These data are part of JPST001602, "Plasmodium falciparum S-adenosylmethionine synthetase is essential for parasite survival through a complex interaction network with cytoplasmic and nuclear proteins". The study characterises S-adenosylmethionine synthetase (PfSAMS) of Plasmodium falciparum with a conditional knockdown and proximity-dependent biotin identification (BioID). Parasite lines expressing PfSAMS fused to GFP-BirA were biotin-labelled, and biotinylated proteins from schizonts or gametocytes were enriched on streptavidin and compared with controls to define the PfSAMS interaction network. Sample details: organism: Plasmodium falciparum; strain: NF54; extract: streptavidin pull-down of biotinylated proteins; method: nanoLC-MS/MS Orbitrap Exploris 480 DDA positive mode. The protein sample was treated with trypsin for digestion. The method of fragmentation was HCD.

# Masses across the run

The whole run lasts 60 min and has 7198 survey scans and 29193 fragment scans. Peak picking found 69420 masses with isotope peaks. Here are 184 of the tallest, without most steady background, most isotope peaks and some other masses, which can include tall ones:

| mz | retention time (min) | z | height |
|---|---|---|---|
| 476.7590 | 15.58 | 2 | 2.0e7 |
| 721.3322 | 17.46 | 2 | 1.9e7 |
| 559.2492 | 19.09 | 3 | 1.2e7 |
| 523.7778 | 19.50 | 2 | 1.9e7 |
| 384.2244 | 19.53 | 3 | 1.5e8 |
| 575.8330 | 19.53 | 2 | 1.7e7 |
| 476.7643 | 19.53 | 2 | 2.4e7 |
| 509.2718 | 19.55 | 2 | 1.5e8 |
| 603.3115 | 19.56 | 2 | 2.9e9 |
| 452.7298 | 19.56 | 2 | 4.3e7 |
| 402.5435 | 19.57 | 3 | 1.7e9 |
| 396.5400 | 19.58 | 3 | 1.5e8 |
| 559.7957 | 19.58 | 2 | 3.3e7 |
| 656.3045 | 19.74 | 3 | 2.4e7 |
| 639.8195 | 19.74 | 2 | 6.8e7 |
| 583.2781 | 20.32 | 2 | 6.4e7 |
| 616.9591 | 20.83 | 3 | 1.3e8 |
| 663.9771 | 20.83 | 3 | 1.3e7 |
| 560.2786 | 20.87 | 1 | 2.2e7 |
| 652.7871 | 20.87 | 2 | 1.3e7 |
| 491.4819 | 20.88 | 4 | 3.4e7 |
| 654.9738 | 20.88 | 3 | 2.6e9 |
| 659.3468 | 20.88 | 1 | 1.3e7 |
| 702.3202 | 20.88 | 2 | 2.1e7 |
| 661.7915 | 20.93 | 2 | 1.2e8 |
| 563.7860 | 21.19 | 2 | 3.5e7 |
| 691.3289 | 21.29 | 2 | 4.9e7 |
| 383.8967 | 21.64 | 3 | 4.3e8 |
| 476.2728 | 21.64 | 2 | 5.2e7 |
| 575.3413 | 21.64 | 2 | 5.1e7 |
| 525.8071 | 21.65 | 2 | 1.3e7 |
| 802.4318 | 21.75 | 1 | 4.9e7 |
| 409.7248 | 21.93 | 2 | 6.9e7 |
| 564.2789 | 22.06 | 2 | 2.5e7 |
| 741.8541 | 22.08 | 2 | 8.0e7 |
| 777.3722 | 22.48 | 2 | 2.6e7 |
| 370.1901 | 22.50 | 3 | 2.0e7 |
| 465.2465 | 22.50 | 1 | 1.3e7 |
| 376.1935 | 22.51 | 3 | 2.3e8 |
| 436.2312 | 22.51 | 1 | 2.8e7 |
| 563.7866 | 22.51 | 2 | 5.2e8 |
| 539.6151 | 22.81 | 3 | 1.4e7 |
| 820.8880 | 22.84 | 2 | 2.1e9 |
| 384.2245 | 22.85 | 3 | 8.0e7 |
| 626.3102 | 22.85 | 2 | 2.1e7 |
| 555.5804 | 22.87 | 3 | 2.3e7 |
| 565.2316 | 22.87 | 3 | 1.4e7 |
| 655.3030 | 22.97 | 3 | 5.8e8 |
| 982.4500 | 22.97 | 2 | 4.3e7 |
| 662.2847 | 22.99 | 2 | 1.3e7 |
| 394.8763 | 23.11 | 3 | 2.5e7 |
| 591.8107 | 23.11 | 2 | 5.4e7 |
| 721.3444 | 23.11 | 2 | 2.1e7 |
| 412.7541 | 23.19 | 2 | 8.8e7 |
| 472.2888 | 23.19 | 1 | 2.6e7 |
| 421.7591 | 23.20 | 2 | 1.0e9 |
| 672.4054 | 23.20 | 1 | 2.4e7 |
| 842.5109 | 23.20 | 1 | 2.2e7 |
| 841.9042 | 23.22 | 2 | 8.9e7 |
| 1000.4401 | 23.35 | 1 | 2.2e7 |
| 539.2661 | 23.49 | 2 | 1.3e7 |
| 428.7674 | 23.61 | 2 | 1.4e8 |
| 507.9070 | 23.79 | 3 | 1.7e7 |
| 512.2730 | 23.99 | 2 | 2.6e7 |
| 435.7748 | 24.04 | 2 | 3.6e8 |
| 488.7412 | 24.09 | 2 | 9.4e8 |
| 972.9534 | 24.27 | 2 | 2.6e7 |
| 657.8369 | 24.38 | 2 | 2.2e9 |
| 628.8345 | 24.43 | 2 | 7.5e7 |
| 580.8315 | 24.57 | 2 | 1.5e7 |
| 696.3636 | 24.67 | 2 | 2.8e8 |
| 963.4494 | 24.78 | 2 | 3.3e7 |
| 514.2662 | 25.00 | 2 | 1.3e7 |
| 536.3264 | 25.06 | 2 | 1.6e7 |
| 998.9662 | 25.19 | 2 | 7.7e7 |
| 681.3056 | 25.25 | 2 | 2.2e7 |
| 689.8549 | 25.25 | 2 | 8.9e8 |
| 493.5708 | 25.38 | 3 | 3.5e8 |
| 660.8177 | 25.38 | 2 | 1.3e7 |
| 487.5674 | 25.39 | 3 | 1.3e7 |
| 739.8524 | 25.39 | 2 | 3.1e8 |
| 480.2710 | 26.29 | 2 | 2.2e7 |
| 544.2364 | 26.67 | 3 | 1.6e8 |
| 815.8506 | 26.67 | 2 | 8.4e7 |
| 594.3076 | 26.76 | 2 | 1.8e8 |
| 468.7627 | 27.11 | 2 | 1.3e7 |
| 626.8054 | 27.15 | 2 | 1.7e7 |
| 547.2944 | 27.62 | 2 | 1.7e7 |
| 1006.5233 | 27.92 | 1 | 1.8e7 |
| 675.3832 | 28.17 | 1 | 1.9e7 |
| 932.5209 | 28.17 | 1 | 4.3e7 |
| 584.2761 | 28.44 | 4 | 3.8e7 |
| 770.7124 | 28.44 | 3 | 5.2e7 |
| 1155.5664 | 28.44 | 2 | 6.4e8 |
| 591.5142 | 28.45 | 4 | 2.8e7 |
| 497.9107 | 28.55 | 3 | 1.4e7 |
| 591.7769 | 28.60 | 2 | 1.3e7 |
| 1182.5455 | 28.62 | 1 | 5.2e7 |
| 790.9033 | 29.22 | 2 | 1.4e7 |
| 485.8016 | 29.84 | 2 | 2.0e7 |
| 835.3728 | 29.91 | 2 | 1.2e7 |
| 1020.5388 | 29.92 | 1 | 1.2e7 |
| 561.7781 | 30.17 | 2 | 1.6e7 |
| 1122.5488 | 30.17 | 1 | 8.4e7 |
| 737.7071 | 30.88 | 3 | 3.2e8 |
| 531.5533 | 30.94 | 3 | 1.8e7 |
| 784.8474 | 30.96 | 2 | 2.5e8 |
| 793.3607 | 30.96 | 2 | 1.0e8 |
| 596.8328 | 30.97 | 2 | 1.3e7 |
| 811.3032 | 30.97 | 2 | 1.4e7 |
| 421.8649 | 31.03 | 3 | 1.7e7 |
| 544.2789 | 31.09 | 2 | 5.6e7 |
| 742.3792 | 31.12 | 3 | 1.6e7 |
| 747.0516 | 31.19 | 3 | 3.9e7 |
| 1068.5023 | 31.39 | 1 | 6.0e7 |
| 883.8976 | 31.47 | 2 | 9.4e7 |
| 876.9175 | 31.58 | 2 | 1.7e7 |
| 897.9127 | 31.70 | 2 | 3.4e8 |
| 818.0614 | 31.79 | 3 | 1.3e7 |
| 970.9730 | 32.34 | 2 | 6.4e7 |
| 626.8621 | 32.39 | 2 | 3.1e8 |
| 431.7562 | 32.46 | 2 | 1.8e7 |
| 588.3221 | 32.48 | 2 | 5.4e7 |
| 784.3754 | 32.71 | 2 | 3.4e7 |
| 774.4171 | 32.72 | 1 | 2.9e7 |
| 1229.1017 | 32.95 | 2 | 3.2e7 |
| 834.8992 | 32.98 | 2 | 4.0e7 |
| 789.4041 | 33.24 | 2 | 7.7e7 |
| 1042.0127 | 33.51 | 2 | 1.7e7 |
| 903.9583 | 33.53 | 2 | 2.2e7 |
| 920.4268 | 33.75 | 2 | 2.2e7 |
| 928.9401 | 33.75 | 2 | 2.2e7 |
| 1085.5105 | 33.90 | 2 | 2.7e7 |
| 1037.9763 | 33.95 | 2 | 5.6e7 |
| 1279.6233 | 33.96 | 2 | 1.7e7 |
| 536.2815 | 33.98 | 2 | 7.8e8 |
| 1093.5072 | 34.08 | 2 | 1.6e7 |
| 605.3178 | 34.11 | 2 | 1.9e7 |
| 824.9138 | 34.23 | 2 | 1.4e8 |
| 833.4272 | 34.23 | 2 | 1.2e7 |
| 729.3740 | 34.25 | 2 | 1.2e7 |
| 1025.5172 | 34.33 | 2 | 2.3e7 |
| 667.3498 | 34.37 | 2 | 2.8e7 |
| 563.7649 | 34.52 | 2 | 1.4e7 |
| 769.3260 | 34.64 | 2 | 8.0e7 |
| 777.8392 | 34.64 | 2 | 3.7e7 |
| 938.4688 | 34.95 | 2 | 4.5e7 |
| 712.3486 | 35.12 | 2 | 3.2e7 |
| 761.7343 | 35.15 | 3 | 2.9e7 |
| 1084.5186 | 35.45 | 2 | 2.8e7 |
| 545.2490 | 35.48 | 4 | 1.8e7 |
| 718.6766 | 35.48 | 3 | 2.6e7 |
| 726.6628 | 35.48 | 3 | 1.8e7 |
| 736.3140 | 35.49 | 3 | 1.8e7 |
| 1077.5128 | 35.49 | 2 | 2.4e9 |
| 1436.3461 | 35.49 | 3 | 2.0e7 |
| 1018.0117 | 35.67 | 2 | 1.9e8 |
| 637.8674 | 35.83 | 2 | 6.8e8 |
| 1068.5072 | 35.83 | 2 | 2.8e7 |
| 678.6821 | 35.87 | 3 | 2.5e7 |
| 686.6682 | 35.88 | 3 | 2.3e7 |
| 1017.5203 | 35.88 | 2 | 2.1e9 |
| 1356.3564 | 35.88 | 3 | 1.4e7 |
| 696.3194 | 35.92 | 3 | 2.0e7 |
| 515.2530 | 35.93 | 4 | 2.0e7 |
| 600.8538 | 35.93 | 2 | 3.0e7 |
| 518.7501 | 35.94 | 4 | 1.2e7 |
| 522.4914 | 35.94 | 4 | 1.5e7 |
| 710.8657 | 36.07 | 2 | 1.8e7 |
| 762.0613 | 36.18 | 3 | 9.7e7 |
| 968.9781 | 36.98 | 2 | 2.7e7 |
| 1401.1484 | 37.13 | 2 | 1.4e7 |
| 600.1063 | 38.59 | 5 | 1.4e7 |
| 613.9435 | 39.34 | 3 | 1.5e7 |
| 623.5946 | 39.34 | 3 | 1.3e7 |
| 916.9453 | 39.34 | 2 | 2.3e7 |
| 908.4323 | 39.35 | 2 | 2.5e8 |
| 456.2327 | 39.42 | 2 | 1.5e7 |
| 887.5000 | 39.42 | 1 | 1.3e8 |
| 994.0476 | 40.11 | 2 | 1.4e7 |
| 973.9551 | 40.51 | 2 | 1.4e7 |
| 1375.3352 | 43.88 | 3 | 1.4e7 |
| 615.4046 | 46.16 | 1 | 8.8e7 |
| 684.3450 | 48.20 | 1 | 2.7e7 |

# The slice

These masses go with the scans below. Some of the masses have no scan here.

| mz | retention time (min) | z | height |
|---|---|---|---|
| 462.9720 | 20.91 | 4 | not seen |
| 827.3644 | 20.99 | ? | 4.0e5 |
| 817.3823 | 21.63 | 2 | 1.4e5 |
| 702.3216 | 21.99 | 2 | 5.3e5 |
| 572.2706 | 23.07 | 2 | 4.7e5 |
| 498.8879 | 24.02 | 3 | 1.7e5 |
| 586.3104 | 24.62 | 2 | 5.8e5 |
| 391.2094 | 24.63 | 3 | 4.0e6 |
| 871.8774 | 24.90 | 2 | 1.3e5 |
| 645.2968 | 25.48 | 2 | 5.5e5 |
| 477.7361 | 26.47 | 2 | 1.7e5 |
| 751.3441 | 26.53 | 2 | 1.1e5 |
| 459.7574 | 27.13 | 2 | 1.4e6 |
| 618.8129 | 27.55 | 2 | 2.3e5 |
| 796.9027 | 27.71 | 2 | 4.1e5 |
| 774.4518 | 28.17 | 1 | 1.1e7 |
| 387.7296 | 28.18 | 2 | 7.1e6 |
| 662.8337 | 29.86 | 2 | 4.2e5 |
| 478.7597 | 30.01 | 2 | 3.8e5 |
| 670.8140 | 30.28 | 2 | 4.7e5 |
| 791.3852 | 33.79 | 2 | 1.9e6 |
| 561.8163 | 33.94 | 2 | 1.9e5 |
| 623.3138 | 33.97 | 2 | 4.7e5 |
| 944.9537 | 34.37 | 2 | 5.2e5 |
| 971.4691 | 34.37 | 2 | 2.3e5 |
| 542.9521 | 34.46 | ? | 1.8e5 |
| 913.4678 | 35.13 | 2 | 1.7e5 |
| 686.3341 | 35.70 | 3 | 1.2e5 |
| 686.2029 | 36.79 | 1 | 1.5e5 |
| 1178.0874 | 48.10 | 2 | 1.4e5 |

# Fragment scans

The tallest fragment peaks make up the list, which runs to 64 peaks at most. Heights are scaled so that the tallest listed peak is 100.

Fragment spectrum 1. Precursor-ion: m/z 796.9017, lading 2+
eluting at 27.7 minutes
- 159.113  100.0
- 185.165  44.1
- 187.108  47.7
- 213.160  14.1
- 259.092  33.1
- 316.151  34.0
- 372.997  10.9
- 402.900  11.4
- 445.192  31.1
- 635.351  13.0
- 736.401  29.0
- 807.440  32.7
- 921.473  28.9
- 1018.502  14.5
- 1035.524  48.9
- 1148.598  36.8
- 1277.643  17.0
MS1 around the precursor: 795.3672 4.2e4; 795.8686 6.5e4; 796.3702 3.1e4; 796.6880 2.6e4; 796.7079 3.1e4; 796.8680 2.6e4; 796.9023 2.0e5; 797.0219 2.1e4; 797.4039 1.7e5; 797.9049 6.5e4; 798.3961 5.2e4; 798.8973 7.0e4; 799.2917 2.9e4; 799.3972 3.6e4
Best hit: SVEELNNATNNFIK
Confidence: 99%
Explained peaks:
  159.113 a2
  187.108 b2
  259.092 internal-EE
  316.151 b3
  445.192 b4
  635.351 y5
  736.401 y6
  807.440 y7
  921.473 y8
  1018.502 y9-NH3
  1035.524 y9
  1148.598 y10
  1277.643 y11

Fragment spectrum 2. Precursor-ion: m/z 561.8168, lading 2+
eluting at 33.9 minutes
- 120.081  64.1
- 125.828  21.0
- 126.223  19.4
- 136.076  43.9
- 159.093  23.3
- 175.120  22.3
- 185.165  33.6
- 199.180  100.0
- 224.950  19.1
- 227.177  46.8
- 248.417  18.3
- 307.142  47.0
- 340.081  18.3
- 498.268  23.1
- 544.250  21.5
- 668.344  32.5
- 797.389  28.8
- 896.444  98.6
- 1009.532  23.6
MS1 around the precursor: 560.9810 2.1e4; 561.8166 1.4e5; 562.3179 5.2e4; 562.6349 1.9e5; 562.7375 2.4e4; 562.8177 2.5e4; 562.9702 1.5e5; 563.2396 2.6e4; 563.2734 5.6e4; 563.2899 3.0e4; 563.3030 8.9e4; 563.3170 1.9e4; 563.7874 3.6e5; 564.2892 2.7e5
Best hit: ILVETFLC[+57.0215]K
Confidence: 99%
Explained peaks:
  120.081 imm F
  199.180 a2
  227.177 b2
  307.142 y2
  668.344 y5
  797.389 y6
  896.444 y7
  1009.532 y8

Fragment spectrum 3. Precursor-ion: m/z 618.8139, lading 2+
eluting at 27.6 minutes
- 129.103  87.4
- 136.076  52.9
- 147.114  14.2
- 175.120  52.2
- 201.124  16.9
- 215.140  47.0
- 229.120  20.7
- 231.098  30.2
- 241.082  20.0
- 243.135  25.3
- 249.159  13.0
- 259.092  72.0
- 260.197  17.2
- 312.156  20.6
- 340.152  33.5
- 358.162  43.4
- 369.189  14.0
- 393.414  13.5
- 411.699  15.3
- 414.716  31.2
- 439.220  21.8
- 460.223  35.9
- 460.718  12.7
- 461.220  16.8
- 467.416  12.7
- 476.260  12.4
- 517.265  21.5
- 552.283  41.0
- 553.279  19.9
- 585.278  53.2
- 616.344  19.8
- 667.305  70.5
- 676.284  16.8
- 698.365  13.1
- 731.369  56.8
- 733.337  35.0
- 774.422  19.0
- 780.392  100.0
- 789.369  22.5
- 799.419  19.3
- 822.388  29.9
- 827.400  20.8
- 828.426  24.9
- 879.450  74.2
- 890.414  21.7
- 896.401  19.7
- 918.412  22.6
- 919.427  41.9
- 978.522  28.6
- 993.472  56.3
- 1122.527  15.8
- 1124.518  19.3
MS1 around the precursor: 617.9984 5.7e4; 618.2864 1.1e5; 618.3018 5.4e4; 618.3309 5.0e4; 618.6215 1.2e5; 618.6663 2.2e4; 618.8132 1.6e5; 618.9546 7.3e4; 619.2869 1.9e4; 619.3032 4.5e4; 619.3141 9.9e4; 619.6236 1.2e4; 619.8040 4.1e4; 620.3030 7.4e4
Best hit: EEVVIDYVDR
Confidence: 99%
Explained peaks:
  136.076 imm Y
  175.120 y1
  231.098 a2
  241.082 b2-H2O
  259.092 b2
  340.152 b3-H2O
  358.162 b3
  439.220 b4-H2O
  552.283 y4
  667.305 y5
  780.392 y6
  879.450 y7
  978.522 y8

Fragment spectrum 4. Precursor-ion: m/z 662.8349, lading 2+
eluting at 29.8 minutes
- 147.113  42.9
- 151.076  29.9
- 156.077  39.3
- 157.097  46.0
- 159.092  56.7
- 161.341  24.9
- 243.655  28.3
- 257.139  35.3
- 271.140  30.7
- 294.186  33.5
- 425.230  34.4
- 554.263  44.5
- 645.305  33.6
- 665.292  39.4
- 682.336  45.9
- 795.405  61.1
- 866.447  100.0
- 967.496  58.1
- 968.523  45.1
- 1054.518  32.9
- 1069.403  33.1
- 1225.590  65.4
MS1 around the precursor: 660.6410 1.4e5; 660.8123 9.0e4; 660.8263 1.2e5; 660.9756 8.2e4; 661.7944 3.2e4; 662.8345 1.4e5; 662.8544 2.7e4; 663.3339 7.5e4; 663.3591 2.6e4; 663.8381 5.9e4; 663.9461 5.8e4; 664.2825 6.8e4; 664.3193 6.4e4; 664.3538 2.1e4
Best hit: VGNSTAIQEMFK
Confidence: 99%
Explained peaks:
  147.113 y1
  157.097 b2
  271.140 b3
  294.186 y2
  425.230 y3
  554.263 y4
  665.292 y5-NH3
  682.336 y5
  795.405 y6
  866.447 y7
  967.496 y8
  1054.518 y9
  1225.590 y11

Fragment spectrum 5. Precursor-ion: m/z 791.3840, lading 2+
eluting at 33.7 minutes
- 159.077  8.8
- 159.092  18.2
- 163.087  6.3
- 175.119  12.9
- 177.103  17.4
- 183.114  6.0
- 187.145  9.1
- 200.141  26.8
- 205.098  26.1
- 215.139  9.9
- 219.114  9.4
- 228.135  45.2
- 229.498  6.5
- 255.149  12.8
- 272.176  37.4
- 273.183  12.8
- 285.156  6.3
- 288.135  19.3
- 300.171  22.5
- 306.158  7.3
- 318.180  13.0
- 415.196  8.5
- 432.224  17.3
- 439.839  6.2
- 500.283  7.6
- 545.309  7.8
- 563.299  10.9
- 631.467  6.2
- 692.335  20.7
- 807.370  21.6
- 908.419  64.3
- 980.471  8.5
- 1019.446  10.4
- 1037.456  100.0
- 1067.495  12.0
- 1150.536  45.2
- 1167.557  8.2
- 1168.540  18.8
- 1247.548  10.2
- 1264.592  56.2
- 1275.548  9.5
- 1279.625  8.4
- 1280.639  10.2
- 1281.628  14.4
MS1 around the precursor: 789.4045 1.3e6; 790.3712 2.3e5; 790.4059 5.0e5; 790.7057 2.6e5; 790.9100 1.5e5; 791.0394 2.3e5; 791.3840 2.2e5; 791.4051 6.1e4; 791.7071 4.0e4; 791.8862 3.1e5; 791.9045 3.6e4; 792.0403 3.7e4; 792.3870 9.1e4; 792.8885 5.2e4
Best hit: GFINIETDESGLMR
Confidence: 99%
Explained peaks:
  175.119 y1
  177.103 a2
  200.141 internal-IN-CO
  205.098 b2
  228.135 internal-IN
  300.171 b3-H2O
  306.158 y2
  318.180 b3
  415.196 b4-NH3
  432.224 b4
  545.309 b5
  563.299 y5
  692.335 y6
  807.370 y7
  908.419 y8
  1019.446 y9-H2O
  1037.456 y9
  1150.536 y10
  1247.548 y11-NH3
  1264.592 y11

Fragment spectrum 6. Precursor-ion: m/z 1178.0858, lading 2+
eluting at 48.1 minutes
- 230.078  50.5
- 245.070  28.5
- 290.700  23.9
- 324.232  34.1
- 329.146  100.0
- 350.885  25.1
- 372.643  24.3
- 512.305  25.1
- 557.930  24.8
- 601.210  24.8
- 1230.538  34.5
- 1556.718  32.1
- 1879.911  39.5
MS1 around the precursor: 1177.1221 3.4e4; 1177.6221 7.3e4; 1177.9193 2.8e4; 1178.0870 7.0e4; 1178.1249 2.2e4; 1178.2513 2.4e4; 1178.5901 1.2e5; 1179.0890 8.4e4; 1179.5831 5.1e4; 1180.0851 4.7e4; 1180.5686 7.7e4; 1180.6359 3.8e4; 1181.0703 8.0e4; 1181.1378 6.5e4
Best hit: NDVFPLLVDIFQTDNDFNTK
Confidence: 60%
Explained peaks:
  230.078 b2
  329.146 b3
  1556.718 y13
  1879.911 y16

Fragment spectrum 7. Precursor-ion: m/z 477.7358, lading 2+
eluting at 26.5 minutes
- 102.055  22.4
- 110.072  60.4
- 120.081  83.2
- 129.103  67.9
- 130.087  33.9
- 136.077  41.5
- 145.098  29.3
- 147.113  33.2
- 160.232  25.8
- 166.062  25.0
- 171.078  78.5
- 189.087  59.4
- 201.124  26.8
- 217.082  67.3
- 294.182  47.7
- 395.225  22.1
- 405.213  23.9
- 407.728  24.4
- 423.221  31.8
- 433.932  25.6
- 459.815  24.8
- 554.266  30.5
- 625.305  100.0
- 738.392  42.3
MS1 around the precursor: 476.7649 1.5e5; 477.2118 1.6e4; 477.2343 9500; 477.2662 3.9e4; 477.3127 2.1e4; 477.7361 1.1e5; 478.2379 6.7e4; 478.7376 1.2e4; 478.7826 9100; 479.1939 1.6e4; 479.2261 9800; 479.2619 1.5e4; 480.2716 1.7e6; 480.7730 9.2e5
Best hit: TDIAMEFK
Confidence: 99%
Explained peaks:
  102.055 imm E
  120.081 imm F
  129.103 y1-H2O
  130.087 y1-NH3
  147.113 y1
  189.087 a2
  217.082 b2
  294.182 y2
  405.213 y3-H2O
  423.221 y3
  554.266 y4
  625.305 y5
  738.392 y6

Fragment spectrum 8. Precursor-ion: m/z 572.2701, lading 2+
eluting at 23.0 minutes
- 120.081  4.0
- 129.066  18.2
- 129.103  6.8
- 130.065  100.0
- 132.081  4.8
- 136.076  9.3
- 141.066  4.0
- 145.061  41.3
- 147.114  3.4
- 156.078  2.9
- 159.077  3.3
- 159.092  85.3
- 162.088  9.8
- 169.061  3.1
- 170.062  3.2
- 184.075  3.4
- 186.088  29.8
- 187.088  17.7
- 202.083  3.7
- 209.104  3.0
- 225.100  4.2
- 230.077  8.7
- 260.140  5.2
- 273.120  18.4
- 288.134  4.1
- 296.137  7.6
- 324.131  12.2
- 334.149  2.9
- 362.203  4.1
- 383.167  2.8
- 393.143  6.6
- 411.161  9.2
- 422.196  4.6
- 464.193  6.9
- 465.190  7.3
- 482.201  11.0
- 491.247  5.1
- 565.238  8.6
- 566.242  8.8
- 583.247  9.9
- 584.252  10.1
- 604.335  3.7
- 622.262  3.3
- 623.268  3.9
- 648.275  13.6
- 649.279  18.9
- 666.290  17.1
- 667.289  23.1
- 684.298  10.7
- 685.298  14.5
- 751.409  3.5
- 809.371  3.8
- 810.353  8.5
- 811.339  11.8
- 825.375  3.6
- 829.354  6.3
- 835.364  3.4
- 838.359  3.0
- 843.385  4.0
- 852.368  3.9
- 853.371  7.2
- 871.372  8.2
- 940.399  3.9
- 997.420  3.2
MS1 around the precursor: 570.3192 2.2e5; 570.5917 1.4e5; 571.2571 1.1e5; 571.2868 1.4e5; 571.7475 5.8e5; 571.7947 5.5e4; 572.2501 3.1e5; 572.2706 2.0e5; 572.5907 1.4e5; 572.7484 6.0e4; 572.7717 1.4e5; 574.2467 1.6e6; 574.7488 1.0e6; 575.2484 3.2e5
Best hit: NDYFIETNK
Confidence: 90%
Explained peaks:
  120.081 imm F
  129.103 y1-H2O
  136.076 imm Y
  147.114 y1
  202.083 a2
  230.077 b2
  362.203 y3
  393.143 b3
  491.247 y4
  604.335 y5
  751.409 y6
  997.420 b8

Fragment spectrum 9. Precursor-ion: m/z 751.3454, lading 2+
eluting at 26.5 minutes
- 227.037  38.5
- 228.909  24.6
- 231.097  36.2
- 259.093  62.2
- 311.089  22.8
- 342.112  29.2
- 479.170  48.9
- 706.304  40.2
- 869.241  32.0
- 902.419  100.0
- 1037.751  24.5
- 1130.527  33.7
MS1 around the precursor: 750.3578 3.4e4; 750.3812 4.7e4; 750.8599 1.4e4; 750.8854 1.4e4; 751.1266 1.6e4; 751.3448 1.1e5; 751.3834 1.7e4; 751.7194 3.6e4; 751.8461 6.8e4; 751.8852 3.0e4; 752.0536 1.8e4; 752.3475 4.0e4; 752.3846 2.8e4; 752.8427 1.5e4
Best hit: EELGGNPVNIHC[+57.0215]Y
Confidence: 99%
Explained peaks:
  231.097 a2
  259.093 b2
  342.112 y2
  479.170 y3
  706.304 y5
  902.419 y7

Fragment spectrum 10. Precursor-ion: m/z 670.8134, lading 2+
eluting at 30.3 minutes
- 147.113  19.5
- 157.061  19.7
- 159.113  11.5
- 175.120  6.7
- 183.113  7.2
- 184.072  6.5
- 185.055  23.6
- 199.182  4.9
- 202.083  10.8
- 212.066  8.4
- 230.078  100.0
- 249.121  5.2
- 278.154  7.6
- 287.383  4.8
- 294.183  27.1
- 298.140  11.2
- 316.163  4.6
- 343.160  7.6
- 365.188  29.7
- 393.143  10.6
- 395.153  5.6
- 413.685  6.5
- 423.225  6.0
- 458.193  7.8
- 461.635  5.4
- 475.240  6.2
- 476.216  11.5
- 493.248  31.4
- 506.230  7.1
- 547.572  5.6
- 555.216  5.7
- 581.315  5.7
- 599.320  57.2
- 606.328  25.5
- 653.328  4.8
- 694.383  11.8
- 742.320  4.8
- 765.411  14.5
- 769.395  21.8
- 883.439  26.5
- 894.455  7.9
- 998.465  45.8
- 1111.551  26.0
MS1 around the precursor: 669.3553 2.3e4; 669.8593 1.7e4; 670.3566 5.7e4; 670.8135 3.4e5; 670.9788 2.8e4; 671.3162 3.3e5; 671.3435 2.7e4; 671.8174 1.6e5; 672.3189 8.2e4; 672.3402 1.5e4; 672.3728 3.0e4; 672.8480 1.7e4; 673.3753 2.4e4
Best hit: N[+0.9840]NLDNYIQSMK
Confidence: 55%
Alternative assignments: NN[+0.9840]LDNYIQSMK (40%)
Explained peaks, assuming the first:
  147.113 y1
  202.083 a2
  212.066 b2-H2O
  230.078 b2
  278.154 y2
  343.160 b3
  365.188 y3
  393.143 internal-DNY
  458.193 b4
  475.240 y4-H2O
  476.216 y4-NH3
  493.248 y4
  506.230 internal-LDNY
  606.328 y5
  769.395 y6
  883.439 y7
  998.465 y8
  1111.551 y9

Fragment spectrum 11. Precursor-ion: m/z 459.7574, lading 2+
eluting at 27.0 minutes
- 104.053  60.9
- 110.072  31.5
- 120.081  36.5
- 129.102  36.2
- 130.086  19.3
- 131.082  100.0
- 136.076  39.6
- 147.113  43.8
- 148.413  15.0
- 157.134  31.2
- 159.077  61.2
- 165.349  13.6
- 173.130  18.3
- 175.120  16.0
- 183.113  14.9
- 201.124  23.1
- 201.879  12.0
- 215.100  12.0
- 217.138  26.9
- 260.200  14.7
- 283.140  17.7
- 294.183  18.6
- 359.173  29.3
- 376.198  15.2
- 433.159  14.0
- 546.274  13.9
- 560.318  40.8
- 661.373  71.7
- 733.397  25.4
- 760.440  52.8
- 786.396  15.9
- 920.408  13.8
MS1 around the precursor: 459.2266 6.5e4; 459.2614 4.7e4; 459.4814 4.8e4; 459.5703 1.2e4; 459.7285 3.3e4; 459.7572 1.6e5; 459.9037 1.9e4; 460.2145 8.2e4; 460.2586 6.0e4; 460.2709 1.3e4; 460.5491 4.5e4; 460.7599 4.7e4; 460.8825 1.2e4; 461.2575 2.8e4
Best hit: no confident match

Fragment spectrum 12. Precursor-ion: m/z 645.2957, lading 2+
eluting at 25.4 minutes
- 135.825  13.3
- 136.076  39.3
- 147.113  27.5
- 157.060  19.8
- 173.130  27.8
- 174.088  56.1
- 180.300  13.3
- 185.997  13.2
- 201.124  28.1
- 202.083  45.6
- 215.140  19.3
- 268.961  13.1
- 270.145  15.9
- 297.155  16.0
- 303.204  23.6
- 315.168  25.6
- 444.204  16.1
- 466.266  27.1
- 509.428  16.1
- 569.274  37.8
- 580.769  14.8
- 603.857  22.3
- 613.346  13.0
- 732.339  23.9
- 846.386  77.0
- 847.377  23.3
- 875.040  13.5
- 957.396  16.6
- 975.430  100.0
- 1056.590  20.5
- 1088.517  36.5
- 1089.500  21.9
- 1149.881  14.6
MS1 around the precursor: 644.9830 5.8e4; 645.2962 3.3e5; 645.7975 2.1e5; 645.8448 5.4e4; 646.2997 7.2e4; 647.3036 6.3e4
Best hit: NSLENYCYGVK
Confidence: 99%
Explained peaks:
  136.076 imm Y
  147.113 y1
  173.130 internal-SL-CO
  174.088 a2
  201.124 internal-SL
  202.083 b2
  297.155 b3-H2O
  303.204 y3
  315.168 b3
  444.204 b4
  466.266 y4
  569.274 y5
  732.339 y6
  846.386 y7
  975.430 y8
  1088.517 y9

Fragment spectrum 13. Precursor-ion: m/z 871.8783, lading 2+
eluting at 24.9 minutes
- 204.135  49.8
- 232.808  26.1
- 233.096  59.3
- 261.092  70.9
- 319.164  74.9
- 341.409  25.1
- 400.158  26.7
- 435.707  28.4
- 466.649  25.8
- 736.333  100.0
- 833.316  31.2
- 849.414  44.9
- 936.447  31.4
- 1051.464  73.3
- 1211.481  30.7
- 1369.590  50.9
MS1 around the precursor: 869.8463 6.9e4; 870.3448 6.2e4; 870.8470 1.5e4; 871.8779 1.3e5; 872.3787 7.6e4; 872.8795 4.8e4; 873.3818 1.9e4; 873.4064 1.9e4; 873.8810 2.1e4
Best hit: EMLGTC[+57.0215]N[+0.9840]SIGC[+57.0215]TVDGK
Confidence: 98%
Explained peaks:
  204.135 y2
  233.096 a2
  261.092 b2
  319.164 y3
  736.333 y7
  849.414 y8
  936.447 y9
  1051.464 y10
  1369.590 y13

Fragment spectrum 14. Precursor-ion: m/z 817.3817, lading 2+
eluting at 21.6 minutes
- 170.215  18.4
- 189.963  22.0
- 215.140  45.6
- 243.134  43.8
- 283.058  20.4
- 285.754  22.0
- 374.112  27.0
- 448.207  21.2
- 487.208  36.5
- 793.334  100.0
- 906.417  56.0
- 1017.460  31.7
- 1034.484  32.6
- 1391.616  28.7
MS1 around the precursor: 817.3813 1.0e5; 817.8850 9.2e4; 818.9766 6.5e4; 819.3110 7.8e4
Best hit: IEEDLQISSNNDEK
Confidence: 90%
Explained peaks:
  215.140 a2
  243.134 b2
  487.208 b4
  793.334 y7
  906.417 y8
  1017.460 y9-NH3
  1034.484 y9
  1391.616 y12

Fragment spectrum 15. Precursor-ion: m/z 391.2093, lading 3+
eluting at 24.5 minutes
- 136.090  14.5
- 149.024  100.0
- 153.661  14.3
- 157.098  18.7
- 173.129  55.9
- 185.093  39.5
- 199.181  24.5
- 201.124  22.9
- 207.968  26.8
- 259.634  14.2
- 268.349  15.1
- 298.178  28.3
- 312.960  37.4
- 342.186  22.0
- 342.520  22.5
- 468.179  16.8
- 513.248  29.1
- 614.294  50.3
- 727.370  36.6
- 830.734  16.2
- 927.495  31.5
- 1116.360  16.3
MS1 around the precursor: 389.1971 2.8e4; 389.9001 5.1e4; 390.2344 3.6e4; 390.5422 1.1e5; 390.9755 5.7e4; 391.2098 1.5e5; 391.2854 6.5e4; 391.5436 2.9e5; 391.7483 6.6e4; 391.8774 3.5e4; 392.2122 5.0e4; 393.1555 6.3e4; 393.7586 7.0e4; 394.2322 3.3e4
Best hit: FPSLITHNDK
Confidence: 90%
Explained peaks:
  298.178 internal-PSL
  342.186 y9^3
  342.520 y9^3+i
  513.248 y4
  614.294 y5
  727.370 y6
  927.495 y8

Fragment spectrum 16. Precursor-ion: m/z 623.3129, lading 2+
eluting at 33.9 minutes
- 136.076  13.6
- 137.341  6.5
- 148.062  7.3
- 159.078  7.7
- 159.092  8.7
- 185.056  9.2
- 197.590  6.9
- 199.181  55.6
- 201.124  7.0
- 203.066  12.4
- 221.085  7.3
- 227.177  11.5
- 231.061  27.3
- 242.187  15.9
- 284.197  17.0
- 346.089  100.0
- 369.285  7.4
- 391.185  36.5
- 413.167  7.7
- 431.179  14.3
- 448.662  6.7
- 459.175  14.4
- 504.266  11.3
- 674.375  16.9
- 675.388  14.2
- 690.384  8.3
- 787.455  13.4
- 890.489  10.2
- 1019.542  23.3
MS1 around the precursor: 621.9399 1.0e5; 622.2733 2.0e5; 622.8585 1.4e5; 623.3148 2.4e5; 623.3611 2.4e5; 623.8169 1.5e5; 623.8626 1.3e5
Best hit: DDDIIGIIKDE
Confidence: 99%
Explained peaks:
  148.062 y1
  199.181 internal-II-CO
  203.066 a2
  227.177 internal-II
  231.061 b2
  242.187 internal-IK
  284.197 internal-IIG
  346.089 b3
  391.185 y3
  431.179 a4
  459.175 b4
  504.266 y4
  674.375 y6
  787.455 y7

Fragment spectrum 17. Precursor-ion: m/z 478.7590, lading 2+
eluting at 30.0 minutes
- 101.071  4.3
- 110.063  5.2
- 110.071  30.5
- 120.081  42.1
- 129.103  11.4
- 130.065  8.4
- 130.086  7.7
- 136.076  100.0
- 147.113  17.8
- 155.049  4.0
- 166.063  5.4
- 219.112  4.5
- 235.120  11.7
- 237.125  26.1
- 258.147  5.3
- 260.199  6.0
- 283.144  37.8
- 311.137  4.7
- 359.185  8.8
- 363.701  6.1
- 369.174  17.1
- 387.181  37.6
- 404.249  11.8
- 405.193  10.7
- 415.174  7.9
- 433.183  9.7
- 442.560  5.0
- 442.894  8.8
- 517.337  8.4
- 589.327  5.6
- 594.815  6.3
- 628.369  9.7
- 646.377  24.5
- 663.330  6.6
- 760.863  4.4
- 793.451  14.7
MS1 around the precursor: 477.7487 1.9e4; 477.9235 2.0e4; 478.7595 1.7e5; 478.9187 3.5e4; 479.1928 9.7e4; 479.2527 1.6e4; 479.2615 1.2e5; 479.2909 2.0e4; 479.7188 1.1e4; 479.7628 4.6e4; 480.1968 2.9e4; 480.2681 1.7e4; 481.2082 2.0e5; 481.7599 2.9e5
Best hit: YFEIGSLK
Confidence: 99%
Explained peaks:
  120.081 imm F
  129.103 y1-H2O
  130.086 y1-NH3
  136.076 imm Y
  147.113 y1
  258.147 internal-IGS
  260.199 y2
  283.144 a2
  311.137 b2
  404.249 y4
  517.337 y5
  628.369 y6-H2O
  646.377 y6
  793.451 y7

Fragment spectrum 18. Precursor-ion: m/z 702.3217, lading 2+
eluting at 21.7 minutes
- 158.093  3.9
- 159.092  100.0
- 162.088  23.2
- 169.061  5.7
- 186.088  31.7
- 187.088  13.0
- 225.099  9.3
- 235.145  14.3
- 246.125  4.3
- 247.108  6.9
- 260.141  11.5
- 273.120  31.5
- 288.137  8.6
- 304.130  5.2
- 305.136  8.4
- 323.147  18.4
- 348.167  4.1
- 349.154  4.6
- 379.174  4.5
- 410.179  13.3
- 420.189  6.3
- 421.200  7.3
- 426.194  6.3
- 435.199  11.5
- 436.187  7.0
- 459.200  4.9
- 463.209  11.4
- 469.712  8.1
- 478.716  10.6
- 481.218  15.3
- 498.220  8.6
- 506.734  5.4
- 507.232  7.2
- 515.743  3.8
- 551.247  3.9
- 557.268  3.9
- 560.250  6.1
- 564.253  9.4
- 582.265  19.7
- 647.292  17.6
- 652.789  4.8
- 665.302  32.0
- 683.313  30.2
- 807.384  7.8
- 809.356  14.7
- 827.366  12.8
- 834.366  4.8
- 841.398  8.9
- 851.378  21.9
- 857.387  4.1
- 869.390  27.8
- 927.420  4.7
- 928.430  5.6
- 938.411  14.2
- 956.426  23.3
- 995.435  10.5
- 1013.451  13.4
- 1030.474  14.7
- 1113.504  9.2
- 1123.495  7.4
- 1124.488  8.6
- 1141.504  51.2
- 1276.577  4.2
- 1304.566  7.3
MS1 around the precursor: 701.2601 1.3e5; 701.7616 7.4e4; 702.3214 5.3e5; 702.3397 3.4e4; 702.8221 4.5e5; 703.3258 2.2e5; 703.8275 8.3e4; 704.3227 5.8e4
Best hit: no reliable match

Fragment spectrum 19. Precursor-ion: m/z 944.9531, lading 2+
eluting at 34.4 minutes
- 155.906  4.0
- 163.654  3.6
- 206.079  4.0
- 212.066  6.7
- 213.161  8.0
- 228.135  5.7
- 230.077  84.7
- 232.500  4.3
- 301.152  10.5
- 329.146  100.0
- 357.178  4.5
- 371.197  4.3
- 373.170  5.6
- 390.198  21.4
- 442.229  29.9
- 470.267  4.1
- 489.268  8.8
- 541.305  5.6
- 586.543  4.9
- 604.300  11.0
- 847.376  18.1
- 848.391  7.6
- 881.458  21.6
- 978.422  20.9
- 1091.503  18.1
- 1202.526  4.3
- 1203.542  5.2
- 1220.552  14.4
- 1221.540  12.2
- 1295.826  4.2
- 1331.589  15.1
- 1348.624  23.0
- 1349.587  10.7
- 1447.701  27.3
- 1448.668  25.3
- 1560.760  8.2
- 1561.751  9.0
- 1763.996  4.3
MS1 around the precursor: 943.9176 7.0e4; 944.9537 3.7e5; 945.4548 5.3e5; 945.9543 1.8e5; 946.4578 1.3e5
Best hit: DNVIVQEIMNEDVNEK
Confidence: 99%
Explained peaks:
  212.066 b2-H2O
  213.161 internal-VI
  228.135 internal-VQ
  230.077 b2
  301.152 a3
  329.146 b3
  357.178 internal-VQE
  373.170 y3-NH3
  390.198 y3
  442.229 b4
  489.268 y4
  541.305 b5
  604.300 y5
  847.376 y7
  978.422 y8
  1091.503 y9
  1202.526 y10-H2O
  1203.542 y10-NH3
  1220.552 y10
  1331.589 y11-NH3
  1348.624 y11
  1447.701 y12
  1560.760 y13
  1561.751 y13+i

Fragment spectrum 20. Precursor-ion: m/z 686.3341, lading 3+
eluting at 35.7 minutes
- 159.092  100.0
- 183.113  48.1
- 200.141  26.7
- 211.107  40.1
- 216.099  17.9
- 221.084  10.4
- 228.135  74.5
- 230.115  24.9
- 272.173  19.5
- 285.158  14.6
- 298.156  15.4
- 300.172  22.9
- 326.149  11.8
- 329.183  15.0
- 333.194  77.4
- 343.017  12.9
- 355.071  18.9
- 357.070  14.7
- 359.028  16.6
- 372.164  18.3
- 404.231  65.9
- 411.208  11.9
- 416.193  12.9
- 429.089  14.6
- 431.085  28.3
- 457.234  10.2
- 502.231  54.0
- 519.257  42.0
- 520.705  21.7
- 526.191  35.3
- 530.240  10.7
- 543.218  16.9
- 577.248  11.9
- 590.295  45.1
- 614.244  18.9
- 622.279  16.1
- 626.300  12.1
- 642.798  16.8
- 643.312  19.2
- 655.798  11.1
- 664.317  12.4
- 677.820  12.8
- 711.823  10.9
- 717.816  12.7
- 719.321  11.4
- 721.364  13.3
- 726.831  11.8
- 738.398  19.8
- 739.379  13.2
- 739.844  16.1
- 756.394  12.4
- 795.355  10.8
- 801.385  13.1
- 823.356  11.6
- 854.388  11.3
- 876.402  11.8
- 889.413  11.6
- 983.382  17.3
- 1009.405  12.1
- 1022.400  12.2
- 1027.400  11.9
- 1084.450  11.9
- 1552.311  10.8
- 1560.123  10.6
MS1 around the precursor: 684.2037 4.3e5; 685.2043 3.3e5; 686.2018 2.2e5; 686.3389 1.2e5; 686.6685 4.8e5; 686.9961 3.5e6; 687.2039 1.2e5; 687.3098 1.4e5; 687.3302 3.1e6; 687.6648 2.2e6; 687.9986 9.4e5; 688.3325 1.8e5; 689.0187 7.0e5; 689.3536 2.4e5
Best hit: not identified

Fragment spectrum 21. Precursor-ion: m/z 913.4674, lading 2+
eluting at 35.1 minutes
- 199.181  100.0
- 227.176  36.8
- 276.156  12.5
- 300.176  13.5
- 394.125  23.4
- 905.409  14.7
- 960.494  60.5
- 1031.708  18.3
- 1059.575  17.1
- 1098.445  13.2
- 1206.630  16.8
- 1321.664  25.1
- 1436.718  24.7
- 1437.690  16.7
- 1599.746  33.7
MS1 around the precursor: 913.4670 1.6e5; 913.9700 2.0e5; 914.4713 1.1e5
Best hit: IIYDDFVNTNELIEK
Confidence: 99%
Explained peaks:
  199.181 a2
  227.176 b2
  276.156 y2
  394.125 internal-YDD
  960.494 y8
  1059.575 y9
  1206.630 y10
  1321.664 y11
  1436.718 y12
  1437.690 b12
  1599.746 y13

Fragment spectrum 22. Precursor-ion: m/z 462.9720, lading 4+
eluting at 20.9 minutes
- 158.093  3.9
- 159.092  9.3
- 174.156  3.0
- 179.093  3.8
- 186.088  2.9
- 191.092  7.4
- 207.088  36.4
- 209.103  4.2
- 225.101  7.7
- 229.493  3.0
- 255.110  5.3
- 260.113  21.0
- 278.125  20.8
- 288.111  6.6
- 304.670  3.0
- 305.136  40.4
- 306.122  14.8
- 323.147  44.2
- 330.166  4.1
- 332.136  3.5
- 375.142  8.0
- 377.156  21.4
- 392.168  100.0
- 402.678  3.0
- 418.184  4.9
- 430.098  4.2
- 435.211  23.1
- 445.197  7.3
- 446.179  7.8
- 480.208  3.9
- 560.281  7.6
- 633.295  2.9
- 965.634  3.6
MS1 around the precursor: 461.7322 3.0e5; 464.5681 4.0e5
Best hit: none found

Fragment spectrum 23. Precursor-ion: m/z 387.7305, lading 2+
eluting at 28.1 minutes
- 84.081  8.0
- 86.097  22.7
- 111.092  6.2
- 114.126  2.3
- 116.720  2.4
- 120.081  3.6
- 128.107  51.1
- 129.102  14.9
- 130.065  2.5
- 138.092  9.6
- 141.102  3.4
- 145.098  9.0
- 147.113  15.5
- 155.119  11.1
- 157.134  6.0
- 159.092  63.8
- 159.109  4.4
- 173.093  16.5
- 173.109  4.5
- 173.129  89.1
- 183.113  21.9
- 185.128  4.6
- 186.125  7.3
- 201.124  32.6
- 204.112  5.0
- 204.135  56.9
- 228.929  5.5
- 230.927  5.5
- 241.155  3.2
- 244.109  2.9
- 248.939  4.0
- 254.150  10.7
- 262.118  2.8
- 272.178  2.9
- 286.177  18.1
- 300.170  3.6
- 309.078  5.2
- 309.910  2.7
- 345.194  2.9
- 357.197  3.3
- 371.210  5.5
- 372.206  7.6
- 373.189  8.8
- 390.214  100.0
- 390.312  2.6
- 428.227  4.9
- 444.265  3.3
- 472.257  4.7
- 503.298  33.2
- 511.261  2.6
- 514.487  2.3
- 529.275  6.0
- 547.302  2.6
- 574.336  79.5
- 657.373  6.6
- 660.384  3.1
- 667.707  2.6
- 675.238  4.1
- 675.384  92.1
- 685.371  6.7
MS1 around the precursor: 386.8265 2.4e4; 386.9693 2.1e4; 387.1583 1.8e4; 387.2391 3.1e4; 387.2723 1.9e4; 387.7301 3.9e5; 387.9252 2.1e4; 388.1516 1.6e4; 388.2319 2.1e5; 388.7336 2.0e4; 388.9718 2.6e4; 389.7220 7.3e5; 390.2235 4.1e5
Best hit: VTALWGK
Confidence: 99%
Explained peaks:
  84.081 imm K-NH3
  86.097 imm L/I
  129.102 y1-H2O
  145.098 internal-TA-CO
  147.113 y1
  157.134 internal-AL-CO
  159.092 imm W
  173.093 internal-TA
  173.129 a2
  183.113 b2-H2O
  185.128 internal-AL
  186.125 y2-H2O
  201.124 b2
  204.135 y2
  244.109 internal-WG
  254.150 b3-H2O
  272.178 internal-LW-CO
  286.177 internal-TAL
  300.170 internal-LW
  371.210 internal-ALW
  372.206 y3-H2O
  373.189 y3-NH3
  390.214 y3
  428.227 internal-ALWG
  472.257 internal-TALW
  503.298 y4
  574.336 y5
  657.373 y6-H2O
  675.384 y6

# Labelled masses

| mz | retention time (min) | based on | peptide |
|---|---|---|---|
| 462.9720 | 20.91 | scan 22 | unknown |
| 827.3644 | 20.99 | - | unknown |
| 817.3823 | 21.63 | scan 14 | IEEDLQISSNNDEK |
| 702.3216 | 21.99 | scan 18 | unknown |
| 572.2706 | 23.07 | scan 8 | NDYFIETNK |
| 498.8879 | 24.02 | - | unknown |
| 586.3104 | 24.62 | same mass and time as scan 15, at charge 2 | FPSLITHNDK |
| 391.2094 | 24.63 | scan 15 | FPSLITHNDK |
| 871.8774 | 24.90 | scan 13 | EMLGTC[+57.0215]N[+0.9840]SIGC[+57.0215]TVDGK |
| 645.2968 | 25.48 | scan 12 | NSLENYCYGVK |
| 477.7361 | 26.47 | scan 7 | TDIAMEFK |
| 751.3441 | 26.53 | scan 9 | EELGGNPVNIHC[+57.0215]Y |
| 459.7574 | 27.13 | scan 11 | unknown |
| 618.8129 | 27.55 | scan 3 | EEVVIDYVDR |
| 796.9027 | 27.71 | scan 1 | SVEELNNATNNFIK |
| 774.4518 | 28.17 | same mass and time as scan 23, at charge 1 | VTALWGK |
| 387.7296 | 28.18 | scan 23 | VTALWGK |
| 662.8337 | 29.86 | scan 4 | VGNSTAIQEMFK |
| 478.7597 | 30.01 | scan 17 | YFEIGSLK |
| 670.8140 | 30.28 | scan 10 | N[+0.9840]NLDNYIQSMK (site uncertain) |
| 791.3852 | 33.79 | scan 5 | GFINIETDESGLMR |
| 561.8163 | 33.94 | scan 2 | ILVETFLC[+57.0215]K |
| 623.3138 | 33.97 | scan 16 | DDDIIGIIKDE |
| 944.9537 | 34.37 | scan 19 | DNVIVQEIMNEDVNEK |
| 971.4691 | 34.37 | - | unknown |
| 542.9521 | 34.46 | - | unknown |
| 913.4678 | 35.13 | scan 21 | IIYDDFVNTNELIEK |
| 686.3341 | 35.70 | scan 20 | unknown |
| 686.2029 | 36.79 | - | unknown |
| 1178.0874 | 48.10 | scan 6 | NDVFPLLVDIFQTDNDFNTK (uncertain) |